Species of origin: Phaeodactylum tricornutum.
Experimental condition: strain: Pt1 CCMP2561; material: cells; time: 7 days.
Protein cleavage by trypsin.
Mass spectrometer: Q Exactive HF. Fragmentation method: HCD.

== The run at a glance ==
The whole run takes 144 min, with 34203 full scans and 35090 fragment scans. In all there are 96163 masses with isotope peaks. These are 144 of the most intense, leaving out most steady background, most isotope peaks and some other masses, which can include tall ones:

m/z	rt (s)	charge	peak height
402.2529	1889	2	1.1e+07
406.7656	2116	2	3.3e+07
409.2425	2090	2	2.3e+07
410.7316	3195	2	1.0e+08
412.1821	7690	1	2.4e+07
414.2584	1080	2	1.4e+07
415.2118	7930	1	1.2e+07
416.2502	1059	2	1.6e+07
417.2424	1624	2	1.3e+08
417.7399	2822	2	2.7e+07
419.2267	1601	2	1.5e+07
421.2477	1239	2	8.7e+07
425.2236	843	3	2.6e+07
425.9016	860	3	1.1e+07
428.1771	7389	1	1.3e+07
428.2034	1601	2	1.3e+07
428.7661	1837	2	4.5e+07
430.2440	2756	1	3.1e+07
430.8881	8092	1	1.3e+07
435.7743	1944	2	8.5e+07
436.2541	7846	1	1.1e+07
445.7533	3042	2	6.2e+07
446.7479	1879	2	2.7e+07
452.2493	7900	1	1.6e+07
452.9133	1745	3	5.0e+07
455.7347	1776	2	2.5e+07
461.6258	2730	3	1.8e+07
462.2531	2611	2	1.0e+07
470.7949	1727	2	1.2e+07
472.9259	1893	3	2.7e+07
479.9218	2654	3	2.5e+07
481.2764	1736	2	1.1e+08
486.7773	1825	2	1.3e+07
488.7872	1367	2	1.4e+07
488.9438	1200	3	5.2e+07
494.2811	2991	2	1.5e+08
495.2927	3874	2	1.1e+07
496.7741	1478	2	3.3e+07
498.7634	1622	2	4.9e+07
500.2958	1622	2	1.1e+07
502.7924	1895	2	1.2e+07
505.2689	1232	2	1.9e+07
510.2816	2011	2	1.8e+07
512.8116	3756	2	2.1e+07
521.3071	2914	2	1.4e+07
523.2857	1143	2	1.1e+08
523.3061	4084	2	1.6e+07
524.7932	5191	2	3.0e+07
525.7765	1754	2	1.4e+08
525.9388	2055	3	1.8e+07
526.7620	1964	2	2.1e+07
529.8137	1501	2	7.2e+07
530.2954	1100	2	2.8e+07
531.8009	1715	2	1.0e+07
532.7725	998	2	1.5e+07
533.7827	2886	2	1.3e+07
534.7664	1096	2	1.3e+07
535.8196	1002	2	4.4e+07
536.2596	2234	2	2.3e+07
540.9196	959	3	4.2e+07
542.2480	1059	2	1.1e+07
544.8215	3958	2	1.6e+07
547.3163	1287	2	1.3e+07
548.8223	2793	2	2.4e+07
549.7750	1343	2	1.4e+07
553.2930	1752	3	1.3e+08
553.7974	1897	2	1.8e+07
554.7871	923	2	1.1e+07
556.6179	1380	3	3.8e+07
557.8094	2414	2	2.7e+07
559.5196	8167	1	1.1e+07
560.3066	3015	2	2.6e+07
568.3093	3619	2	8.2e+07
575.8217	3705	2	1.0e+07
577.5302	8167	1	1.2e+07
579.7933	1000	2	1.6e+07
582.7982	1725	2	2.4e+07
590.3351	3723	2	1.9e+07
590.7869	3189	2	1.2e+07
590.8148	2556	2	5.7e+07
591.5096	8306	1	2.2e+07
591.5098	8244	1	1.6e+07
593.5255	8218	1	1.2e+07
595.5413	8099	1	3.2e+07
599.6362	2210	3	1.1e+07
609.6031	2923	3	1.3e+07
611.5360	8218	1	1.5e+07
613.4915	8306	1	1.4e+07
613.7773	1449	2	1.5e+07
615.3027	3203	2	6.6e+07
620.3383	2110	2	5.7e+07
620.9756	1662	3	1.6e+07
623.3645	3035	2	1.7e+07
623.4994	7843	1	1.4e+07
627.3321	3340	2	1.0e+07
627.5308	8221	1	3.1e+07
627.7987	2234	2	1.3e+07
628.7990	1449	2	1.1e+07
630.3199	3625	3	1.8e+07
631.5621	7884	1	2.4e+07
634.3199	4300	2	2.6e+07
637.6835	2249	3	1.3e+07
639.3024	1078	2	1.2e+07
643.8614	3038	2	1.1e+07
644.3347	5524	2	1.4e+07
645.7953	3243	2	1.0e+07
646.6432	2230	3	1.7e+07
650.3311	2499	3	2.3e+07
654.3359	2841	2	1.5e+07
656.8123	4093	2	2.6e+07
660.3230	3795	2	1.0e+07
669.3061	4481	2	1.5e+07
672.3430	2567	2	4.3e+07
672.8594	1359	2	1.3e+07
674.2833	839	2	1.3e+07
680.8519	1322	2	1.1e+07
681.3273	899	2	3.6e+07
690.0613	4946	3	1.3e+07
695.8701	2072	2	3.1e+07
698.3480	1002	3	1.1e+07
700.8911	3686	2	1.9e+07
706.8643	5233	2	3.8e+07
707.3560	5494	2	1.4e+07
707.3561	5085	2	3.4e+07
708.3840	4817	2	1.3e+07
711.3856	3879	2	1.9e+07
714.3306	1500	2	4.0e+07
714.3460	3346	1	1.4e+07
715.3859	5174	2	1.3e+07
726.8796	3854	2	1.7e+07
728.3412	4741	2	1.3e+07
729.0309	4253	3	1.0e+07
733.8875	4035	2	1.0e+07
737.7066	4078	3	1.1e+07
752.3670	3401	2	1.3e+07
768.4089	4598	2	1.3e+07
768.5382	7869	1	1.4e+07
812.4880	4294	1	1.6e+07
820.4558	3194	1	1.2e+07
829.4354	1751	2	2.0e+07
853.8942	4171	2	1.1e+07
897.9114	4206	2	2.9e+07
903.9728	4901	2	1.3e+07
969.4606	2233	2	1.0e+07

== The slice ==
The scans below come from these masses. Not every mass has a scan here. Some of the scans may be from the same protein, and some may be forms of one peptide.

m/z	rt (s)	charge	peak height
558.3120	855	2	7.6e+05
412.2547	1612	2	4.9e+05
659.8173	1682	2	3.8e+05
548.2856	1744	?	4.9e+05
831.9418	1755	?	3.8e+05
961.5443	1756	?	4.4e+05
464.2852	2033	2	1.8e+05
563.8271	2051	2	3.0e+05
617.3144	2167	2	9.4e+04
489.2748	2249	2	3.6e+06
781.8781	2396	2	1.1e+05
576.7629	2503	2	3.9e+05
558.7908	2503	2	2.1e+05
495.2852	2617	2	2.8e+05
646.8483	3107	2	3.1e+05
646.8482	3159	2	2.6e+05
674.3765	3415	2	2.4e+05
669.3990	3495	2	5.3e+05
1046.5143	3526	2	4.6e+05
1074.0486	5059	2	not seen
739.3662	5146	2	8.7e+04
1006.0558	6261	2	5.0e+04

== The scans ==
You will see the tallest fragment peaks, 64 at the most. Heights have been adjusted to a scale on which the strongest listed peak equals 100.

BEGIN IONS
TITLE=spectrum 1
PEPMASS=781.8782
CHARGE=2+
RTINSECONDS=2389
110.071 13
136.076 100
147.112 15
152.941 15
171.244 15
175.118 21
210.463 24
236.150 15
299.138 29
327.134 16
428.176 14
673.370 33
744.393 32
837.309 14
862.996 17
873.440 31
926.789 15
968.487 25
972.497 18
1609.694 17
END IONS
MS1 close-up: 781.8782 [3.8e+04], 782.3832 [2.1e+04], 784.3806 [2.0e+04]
Ranking:
* YYTYVEAPVQSSR 99%
From: fructose-bisphosphatase (FBPC4, B7FUS3)
Marked peaks:
136.076 imm. Y
175.118 y1+
299.138 a2+
327.134 b2+
428.176 b3+
673.370 y6+
744.393 y7+
873.440 y8+
972.497 y9+

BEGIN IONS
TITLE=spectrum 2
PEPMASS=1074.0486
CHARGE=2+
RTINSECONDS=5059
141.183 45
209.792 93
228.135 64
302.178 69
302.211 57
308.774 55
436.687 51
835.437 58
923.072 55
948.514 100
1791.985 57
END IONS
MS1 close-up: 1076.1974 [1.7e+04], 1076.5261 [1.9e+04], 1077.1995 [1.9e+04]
Ranking:
* VQTVENYEHVLNTFAQVR 60%
* other 40%
From: 2-dehydro-3-deoxy-phosphogluconate aldolase (PTTT1_LOCUS46419, A0A8J9XBQ2), if the peptide is right
Marked peaks:
228.135 b2+
835.437 y7+
948.514 y8+

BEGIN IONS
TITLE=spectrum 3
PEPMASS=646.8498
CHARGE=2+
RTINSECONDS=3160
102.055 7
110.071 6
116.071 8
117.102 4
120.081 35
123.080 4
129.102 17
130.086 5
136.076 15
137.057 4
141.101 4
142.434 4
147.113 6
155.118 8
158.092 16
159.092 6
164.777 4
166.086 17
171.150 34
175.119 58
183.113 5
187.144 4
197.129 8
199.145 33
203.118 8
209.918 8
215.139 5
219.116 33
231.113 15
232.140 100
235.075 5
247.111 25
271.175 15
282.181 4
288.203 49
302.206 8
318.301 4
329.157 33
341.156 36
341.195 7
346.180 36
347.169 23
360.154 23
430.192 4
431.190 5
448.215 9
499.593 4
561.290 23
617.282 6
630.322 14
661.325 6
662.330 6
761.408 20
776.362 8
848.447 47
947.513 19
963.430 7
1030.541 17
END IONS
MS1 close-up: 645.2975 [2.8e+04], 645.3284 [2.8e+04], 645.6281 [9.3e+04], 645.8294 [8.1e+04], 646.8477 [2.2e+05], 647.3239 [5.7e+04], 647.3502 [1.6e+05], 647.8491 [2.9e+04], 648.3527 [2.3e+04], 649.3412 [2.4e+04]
Ranking:
* VVM[Oxidation]VSSILTN[Deamidated]GR 99%
From: NAD(P)-binding domain-containing protein (PHATRDRAFT_10747, B7FUD8)
Marked peaks:
158.092 y1-NH3+
171.150 a2+
175.119 y1+
187.144 int LT-CO
197.129 int LT-H2O
199.145 b2+
215.139 int LT
219.116 int VM[Oxidation]-CO
232.140 y2+
247.111 int VM[Oxidation]
282.181 b3-CH4SO+
329.157 y3-H2O+
346.180 b3+
347.169 y3+
431.190 y4-NH3+
448.215 y4+
561.290 y5+
761.408 y7+
848.447 y8+
947.513 y9+

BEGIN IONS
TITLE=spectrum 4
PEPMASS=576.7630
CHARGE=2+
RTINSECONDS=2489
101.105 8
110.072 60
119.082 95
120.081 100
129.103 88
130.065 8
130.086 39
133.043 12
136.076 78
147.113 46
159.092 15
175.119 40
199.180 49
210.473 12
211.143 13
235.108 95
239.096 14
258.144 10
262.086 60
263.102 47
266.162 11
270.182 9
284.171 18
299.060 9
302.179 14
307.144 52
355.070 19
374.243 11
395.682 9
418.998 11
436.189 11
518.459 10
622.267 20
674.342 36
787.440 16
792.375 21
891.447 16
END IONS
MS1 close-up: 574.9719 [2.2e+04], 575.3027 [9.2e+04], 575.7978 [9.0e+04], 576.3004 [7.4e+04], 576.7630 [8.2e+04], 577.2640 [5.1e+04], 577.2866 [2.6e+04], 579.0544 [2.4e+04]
Ranking:
* TC[Carbamidomethyl]VGIWEC[Carbamidomethyl]K 99%
From: 60S ribosomal protein L37a (PTTT1_LOCUS16055, A0A8J9T0P3)
Marked peaks:
129.103 y1-H2O+
130.086 y1-NH3+
133.043 imm. C(cam)
147.113 y1+
159.092 imm. W
262.086 b2+
270.182 int VGI
307.144 y2+
436.189 y3+
622.267 y4+
792.375 y6+
891.447 y7+

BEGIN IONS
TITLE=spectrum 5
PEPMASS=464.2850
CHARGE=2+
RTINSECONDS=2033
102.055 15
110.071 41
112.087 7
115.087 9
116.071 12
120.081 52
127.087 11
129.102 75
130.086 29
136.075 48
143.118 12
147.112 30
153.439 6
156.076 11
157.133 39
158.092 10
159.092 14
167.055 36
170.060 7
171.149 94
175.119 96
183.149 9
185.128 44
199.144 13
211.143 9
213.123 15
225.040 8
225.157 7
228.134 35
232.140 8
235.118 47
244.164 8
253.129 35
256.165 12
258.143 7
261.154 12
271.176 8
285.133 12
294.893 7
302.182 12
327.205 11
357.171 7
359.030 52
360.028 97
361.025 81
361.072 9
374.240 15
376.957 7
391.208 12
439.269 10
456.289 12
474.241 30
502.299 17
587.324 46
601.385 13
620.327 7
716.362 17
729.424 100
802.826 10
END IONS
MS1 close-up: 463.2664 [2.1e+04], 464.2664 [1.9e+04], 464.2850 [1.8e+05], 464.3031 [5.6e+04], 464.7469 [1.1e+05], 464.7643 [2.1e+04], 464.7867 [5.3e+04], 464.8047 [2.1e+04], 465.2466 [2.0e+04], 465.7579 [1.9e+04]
Ranking:
* VVGAVVLDR 95%
From: Glycerol-3-phosphate dehydrogenase (PTTT1_LOCUS21839, A0A8J9X3Q9)
Marked peaks:
112.087 imm. R-NH3
158.092 y1-NH3+
171.149 a2+
175.119 y1+
199.144 b2+
228.134 int VGA
256.165 b3+
327.205 b4+
502.299 y4+
729.424 y7+

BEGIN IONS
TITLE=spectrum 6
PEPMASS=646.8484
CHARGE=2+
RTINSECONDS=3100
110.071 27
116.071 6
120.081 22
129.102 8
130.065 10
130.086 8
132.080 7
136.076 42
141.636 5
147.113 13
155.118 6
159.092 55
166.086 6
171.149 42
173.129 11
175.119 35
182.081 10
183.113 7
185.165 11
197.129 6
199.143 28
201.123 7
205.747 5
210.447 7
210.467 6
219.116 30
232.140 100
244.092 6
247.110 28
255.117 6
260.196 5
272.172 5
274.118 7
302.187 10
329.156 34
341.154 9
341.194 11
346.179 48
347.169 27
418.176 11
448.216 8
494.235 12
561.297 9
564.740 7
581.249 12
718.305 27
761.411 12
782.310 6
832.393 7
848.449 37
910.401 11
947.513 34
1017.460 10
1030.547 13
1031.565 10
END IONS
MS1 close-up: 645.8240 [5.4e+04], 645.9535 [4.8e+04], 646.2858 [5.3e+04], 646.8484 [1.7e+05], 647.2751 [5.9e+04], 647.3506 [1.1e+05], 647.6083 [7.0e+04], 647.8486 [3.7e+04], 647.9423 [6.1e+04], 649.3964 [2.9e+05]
Same precursor as scan 3. Shared peaks include scan 3's y1+, y2+, y3+, y4+, y5+, y7+, y8+ and y9+.
Ranking:
* VVM[Oxidation]VSSILTN[Deamidated]GR 99%
From: NAD(P)-binding domain-containing protein (PHATRDRAFT_10747, B7FUD8)
Marked peaks:
171.149 a2+
173.129 int SI-CO
175.119 y1+
183.113 int SI-H2O
199.143 b2+
201.123 int SI
219.116 int VM[Oxidation]-CO
232.140 y2+
247.110 int VM[Oxidation]
329.156 y3-H2O+
346.179 b3+
347.169 y3+
448.216 y4+
561.297 y5+
761.411 y7+
848.449 y8+
947.513 y9+
1030.547 y10-CH4SO+

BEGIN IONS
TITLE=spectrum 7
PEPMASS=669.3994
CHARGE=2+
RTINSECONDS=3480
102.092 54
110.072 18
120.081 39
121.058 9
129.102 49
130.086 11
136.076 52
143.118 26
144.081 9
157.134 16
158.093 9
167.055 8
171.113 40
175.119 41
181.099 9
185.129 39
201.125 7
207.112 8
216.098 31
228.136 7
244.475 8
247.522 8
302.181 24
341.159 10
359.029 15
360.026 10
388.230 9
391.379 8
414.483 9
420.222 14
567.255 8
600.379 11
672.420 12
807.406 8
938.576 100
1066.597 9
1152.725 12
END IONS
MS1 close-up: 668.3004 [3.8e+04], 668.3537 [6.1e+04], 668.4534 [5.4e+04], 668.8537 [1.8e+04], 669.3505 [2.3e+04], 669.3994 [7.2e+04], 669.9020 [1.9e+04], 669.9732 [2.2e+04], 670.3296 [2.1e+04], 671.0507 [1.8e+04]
Ranking:
* LASQPGLAVIGGVR 90%
From: NAD(P)-binding domain-containing protein (PHATRDRAFT_10747, B7FUD8)
Marked peaks:
157.134 a2+
158.093 y1-NH3+
175.119 y1+
185.129 b2+
228.136 int IGG
388.230 y4+
600.379 y6+
938.576 y10+

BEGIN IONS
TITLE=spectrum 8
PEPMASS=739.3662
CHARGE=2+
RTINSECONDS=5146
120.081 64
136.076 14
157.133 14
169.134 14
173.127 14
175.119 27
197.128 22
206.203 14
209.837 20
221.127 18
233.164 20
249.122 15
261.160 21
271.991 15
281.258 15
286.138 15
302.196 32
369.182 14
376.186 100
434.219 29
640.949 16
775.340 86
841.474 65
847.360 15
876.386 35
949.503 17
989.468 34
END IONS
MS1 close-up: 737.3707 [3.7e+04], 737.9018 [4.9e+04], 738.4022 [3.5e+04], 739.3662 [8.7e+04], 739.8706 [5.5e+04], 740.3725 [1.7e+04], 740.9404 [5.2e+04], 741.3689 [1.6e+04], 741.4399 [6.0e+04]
Ranking:
* IFDILTPEDVC[Carbamidomethyl]R 90%
From: Uncharacterized protein (PHATRDRAFT_49218, B7G9V4)
Marked peaks:
120.081 imm. F
175.119 y1+
233.164 a2+
261.160 b2+
376.186 b3+
434.219 y3+
775.340 y6+
876.386 y7+
989.468 y8+

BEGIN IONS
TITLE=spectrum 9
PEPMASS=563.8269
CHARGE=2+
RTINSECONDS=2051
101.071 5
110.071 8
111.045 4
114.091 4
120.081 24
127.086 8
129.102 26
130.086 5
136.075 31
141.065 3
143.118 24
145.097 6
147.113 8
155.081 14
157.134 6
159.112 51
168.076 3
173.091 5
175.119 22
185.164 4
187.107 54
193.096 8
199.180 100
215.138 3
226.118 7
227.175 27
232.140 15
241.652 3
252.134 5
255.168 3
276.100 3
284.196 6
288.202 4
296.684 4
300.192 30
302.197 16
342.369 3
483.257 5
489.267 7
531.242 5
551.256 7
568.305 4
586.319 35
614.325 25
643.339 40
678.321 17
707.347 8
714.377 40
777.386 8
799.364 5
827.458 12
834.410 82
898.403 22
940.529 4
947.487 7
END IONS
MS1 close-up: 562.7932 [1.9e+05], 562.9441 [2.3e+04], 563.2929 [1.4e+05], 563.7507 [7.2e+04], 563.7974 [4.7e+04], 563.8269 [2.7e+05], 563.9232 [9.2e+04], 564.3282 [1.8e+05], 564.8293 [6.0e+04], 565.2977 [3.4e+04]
Ranking:
* SVLLAGPPSTGK 99%
From: RuvB-like helicase (PHATRDRAFT_50825, B7FUZ3)
Marked peaks:
129.102 y1-H2O+
130.086 y1-NH3+
147.113 y1+
159.112 a2+
187.107 b2+
226.118 int AGP
252.134 int GPP
300.192 b3+
489.267 y5+
568.305 y6-H2O+
586.319 y6+
643.339 y7+
714.377 y8+
827.458 y9+

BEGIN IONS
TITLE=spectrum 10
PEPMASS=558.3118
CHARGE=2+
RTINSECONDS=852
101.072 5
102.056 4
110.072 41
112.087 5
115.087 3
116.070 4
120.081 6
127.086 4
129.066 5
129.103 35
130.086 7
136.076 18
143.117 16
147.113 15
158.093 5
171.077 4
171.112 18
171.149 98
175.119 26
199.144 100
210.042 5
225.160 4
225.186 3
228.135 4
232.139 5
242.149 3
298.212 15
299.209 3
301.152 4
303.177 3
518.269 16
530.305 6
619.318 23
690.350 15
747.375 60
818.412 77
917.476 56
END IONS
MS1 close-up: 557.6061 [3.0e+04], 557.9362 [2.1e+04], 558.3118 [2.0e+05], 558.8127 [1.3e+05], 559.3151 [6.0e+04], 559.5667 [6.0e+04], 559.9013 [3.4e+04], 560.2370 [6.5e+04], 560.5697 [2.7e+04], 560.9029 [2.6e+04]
Ranking:
* VVVAGATGQTGR 99%
From: NAD(P)-binding domain-containing protein (PHATRDRAFT_10747, B7FUD8)
Marked peaks:
101.072 imm. Q
112.087 imm. R-NH3
129.066 int AG
143.117 int VA-CO
158.093 y1-NH3+
171.112 int VA
171.149 a2+
175.119 y1+
199.144 b2+
228.135 int VAG
232.139 y2+
298.212 b3+
301.152 int AGAT
518.269 y5+
619.318 y6+
690.350 y7+
747.375 y8+
818.412 y9+
917.476 y10+

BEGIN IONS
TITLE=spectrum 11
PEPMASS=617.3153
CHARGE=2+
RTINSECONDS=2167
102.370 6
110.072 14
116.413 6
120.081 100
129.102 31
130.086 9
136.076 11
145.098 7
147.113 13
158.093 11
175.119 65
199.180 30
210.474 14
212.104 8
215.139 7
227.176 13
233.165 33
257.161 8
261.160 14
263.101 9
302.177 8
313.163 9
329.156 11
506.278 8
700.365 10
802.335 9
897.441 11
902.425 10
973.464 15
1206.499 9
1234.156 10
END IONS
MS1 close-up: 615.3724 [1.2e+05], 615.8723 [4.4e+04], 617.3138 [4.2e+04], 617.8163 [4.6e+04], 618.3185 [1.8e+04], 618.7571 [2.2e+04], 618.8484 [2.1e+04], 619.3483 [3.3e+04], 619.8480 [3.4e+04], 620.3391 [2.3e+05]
Ranking:
* IFASDLNPNSR 75%
* other 25%
From: Uncharacterized protein (PTTT1_LOCUS21209, A0A8J9T514), if the peptide is right
Marked peaks:
120.081 imm. F
158.093 y1-NH3+
175.119 y1+
212.104 int NP
233.165 a2+
261.160 b2+
700.365 y6+
902.425 y8+
973.464 y9+

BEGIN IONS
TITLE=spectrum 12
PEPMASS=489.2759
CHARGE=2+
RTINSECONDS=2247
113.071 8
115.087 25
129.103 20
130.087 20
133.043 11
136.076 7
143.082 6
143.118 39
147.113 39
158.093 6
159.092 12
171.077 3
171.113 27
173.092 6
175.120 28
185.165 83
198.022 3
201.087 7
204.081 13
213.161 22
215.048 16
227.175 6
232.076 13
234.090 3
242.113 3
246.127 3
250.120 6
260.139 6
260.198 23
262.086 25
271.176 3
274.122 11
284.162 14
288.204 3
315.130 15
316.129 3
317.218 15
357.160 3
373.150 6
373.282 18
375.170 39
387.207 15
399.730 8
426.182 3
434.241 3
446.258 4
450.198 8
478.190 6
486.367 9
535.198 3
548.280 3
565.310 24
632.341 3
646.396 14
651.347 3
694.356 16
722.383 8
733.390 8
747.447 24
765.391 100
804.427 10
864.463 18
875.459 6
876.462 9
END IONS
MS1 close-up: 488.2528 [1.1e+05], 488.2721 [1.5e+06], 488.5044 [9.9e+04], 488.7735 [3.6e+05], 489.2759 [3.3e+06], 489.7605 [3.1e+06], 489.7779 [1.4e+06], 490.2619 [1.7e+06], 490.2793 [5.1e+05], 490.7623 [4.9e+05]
Ranking:
* LVAENYLR 99%
From: NAD(P)-binding domain-containing protein (PHATRDRAFT_10747, B7FUD8)
Marked peaks:
136.076 imm. Y
158.093 y1-NH3+
175.120 y1+
185.165 a2+
213.161 b2+
271.176 y2-NH3+
288.204 y2+
315.130 int AEN
434.241 y3-NH3+
548.280 y4-NH3+
565.310 y4+
694.356 y5+
765.391 y6+
864.463 y7+
Further peaks fit a co-eluting peptide: VAATWEGIK/2 at m/z 487.77, with y1+ 147.113, b2+ 171.113, y2+ 260.198, y3+ 317.218, y5+ 632.341, y6+ 733.390, y7+ 804.427

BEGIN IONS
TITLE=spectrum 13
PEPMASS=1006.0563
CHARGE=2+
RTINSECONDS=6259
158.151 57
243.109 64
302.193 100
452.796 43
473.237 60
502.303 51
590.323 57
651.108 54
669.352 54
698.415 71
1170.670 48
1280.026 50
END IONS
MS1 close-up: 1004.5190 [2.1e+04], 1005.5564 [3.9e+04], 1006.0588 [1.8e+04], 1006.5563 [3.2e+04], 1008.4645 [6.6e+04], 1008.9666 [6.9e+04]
Ranking:
* NGAASVGLVAPLFDPVAVANK at M+1 60%
* other 40%
From: 2-dehydro-3-deoxy-phosphogluconate aldolase (PTTT1_LOCUS46419, A0A8J9XBQ2), if the peptide is right
Marked peaks:
243.109 b3+
473.237 int PLFD
502.303 y5+
698.415 y7+
1170.670 y11+

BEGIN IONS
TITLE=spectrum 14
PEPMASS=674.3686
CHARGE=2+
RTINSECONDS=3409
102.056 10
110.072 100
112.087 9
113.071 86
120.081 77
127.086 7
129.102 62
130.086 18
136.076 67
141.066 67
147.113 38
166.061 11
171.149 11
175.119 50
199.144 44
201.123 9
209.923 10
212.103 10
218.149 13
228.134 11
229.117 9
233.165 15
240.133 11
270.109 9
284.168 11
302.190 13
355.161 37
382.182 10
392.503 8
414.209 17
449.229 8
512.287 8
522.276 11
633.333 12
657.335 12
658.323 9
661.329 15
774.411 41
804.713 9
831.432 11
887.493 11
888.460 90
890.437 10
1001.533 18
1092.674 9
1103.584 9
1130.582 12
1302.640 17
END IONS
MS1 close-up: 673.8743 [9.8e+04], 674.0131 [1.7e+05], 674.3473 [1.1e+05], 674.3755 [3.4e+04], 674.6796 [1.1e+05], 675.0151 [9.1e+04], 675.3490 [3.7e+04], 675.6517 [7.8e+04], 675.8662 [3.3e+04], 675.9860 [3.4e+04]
Ranking:
* RDEFLLLNEAK 99%
From: PAS domain-containing protein (PHATRDRAFT_45142, B7FWL4)
Marked peaks:
102.056 imm. E
112.087 imm. R-NH3
120.081 imm. F
129.102 y1-H2O+
130.086 y1-NH3+
147.113 y1+
201.123 y2-NH3+
218.149 y2+
633.333 a5+
661.329 b5+
774.411 b6+
887.493 b7+
1001.533 b8+
1130.582 b9+

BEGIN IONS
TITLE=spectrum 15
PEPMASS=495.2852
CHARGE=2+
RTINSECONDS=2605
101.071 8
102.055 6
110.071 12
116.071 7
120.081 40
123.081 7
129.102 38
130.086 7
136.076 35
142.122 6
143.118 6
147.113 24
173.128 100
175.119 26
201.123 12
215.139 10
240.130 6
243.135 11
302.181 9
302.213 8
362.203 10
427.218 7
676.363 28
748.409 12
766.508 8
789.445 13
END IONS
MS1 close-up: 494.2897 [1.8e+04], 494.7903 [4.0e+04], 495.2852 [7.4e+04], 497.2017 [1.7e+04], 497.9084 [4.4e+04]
Ranking:
* SIISQVTGGK 90%
From: Cytochrome c-553 (pet J, Q8GTB5)
Marked peaks:
101.071 imm. Q
129.102 y1-H2O+
130.086 y1-NH3+
147.113 y1+
173.128 a2+
201.123 b2+
362.203 y4+
676.363 y7+
789.445 y8+

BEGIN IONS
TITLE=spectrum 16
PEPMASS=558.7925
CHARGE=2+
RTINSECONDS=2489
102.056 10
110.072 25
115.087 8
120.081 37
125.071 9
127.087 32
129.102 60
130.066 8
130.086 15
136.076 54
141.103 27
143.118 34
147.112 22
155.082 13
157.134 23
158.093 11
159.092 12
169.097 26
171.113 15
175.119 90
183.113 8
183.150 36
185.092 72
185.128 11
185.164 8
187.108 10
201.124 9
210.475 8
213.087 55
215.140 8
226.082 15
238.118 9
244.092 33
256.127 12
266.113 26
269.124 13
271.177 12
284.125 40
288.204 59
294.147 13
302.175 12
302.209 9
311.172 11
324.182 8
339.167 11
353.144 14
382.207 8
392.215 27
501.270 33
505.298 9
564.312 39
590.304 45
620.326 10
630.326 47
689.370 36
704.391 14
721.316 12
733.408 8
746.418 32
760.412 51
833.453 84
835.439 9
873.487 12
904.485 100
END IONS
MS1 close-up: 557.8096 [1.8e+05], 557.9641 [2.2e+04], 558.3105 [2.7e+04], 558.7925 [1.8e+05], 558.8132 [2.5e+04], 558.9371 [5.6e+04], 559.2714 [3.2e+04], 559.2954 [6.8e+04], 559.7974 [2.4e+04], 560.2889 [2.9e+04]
Ranking:
* ENIAVTQWR 90%
From: NADP-dependent oxidoreductase domain-containing protein (PHATRDRAFT_47510, B7G3M5)
Marked peaks:
102.056 a1+
158.093 y1-NH3+
159.092 imm. W
175.119 y1+
226.082 b2-H2O+
244.092 b2+
339.167 b3-H2O+
590.304 y4+
689.370 y5+
760.412 y6+
873.487 y7+
Further peaks fit a co-eluting peptide: LPGNIDLSGTK/2 at m/z 557.81, with y1+ 147.112, b4+ 382.207, y4+ 392.215, y5+ 505.298, y6+ 620.326, y7+ 733.408

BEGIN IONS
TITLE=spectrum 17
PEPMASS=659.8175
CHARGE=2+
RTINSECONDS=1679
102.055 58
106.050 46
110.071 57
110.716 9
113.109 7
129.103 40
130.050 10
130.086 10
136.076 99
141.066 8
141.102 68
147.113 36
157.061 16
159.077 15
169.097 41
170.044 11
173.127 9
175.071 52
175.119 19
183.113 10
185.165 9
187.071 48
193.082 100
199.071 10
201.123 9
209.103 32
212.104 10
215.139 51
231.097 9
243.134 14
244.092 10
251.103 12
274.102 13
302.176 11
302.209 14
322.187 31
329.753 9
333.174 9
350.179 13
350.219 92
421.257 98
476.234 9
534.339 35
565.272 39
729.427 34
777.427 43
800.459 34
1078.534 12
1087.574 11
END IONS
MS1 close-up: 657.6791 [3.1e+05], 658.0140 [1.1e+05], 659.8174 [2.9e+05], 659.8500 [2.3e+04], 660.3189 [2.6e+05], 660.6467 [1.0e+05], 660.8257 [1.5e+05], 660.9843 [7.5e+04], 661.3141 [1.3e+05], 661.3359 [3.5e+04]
Ranking:
* VIHAIQDYGESS 99%
From: VOC domain-containing protein (PHATR_46728, B5Y3L3)
Marked peaks:
102.055 imm. E
106.050 y1+
110.071 imm. H
136.076 imm. Y
159.077 int GE-CO
175.071 y2-H2O+
185.165 a2+
187.071 int GE
193.082 y2+
209.103 int HA
244.092 int QD
274.102 int GES
322.187 int IHA
350.219 b3+
421.257 b4+
534.339 b5+
777.427 b7+

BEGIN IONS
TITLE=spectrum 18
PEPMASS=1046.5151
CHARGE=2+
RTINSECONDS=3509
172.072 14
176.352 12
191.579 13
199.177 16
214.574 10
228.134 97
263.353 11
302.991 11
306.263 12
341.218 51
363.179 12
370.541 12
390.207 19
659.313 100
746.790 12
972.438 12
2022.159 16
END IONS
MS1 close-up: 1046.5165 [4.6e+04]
Ranking:
* INIIFQQGNNYQPGDSQR 60%
* other 40%
From: Chlorophyll a-b binding protein, chloroplastic (PTTT1_LOCUS50880, A0A8J9TFJ8), if the peptide is right
Marked peaks:
172.072 int GN
228.134 b2+
341.218 b3+
390.207 y3+
659.313 y6+

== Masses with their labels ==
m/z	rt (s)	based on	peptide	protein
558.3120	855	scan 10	VVVAGATGQTGR	NAD(P)-binding domain-containing protein (B7FUD8)
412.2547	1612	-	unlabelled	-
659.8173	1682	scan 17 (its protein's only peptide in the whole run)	VIHAIQDYGESS	VOC domain-containing protein (B5Y3L3) (rests on one peptide)
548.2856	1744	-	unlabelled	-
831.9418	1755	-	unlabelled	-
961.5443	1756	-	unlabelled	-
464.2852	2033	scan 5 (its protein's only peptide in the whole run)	VVGAVVLDR	Glycerol-3-phosphate dehydrogenase (A0A8J9X3Q9) (rests on one peptide)
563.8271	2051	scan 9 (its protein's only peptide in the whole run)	SVLLAGPPSTGK	RuvB-like helicase (B7FUZ3) (rests on one peptide)
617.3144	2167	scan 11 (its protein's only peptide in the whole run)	IFASDLNPNSR (uncertain)	Uncharacterized protein (A0A8J9T514), if the peptide is right (rests on one peptide)
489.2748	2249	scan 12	LVAENYLR	NAD(P)-binding domain-containing protein (B7FUD8)
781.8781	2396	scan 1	YYTYVEAPVQSSR	FBPC4
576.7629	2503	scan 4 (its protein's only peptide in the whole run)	TC[Carbamidomethyl]VGIWEC[Carbamidomethyl]K	60S ribosomal protein L37a (A0A8J9T0P3) (rests on one peptide)
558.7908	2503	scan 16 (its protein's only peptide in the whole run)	ENIAVTQWR	NADP-dependent oxidoreductase domain-containing protein (B7G3M5) (rests on one peptide)
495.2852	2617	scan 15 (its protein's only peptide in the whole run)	SIISQVTGGK	pet J (rests on one peptide)
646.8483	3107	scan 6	VVM[Oxidation]VSSILTN[Deamidated]GR	NAD(P)-binding domain-containing protein (B7FUD8)
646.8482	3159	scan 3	VVM[Oxidation]VSSILTN[Deamidated]GR	NAD(P)-binding domain-containing protein (B7FUD8)
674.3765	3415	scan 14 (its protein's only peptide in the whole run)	RDEFLLLNEAK	PAS domain-containing protein (B7FWL4) (rests on one peptide)
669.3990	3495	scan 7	LASQPGLAVIGGVR	NAD(P)-binding domain-containing protein (B7FUD8)
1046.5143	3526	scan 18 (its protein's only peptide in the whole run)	INIIFQQGNNYQPGDSQR (uncertain)	Chlorophyll a-b binding protein, chloroplastic (A0A8J9TFJ8), if the peptide is right (rests on one peptide)
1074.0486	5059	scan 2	VQTVENYEHVLNTFAQVR (uncertain)	2-dehydro-3-deoxy-phosphogluconate aldolase (A0A8J9XBQ2), if the peptide is right
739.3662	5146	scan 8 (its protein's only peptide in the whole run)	IFDILTPEDVC[Carbamidomethyl]R	Uncharacterized protein (B7G9V4) (rests on one peptide)
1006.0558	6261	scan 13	NGAASVGLVAPLFDPVAVANK at M+1 (uncertain)	2-dehydro-3-deoxy-phosphogluconate aldolase (A0A8J9XBQ2), if the peptide is right

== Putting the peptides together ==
- Scans 3, 6, 7, 10 and 12: 4 peptides of NAD(P)-binding domain-containing protein (PHATRDRAFT_10747, B7FUD8). These scans cover residues 10-21, 27-40, 127-138 and 162-169 of its 246 residues.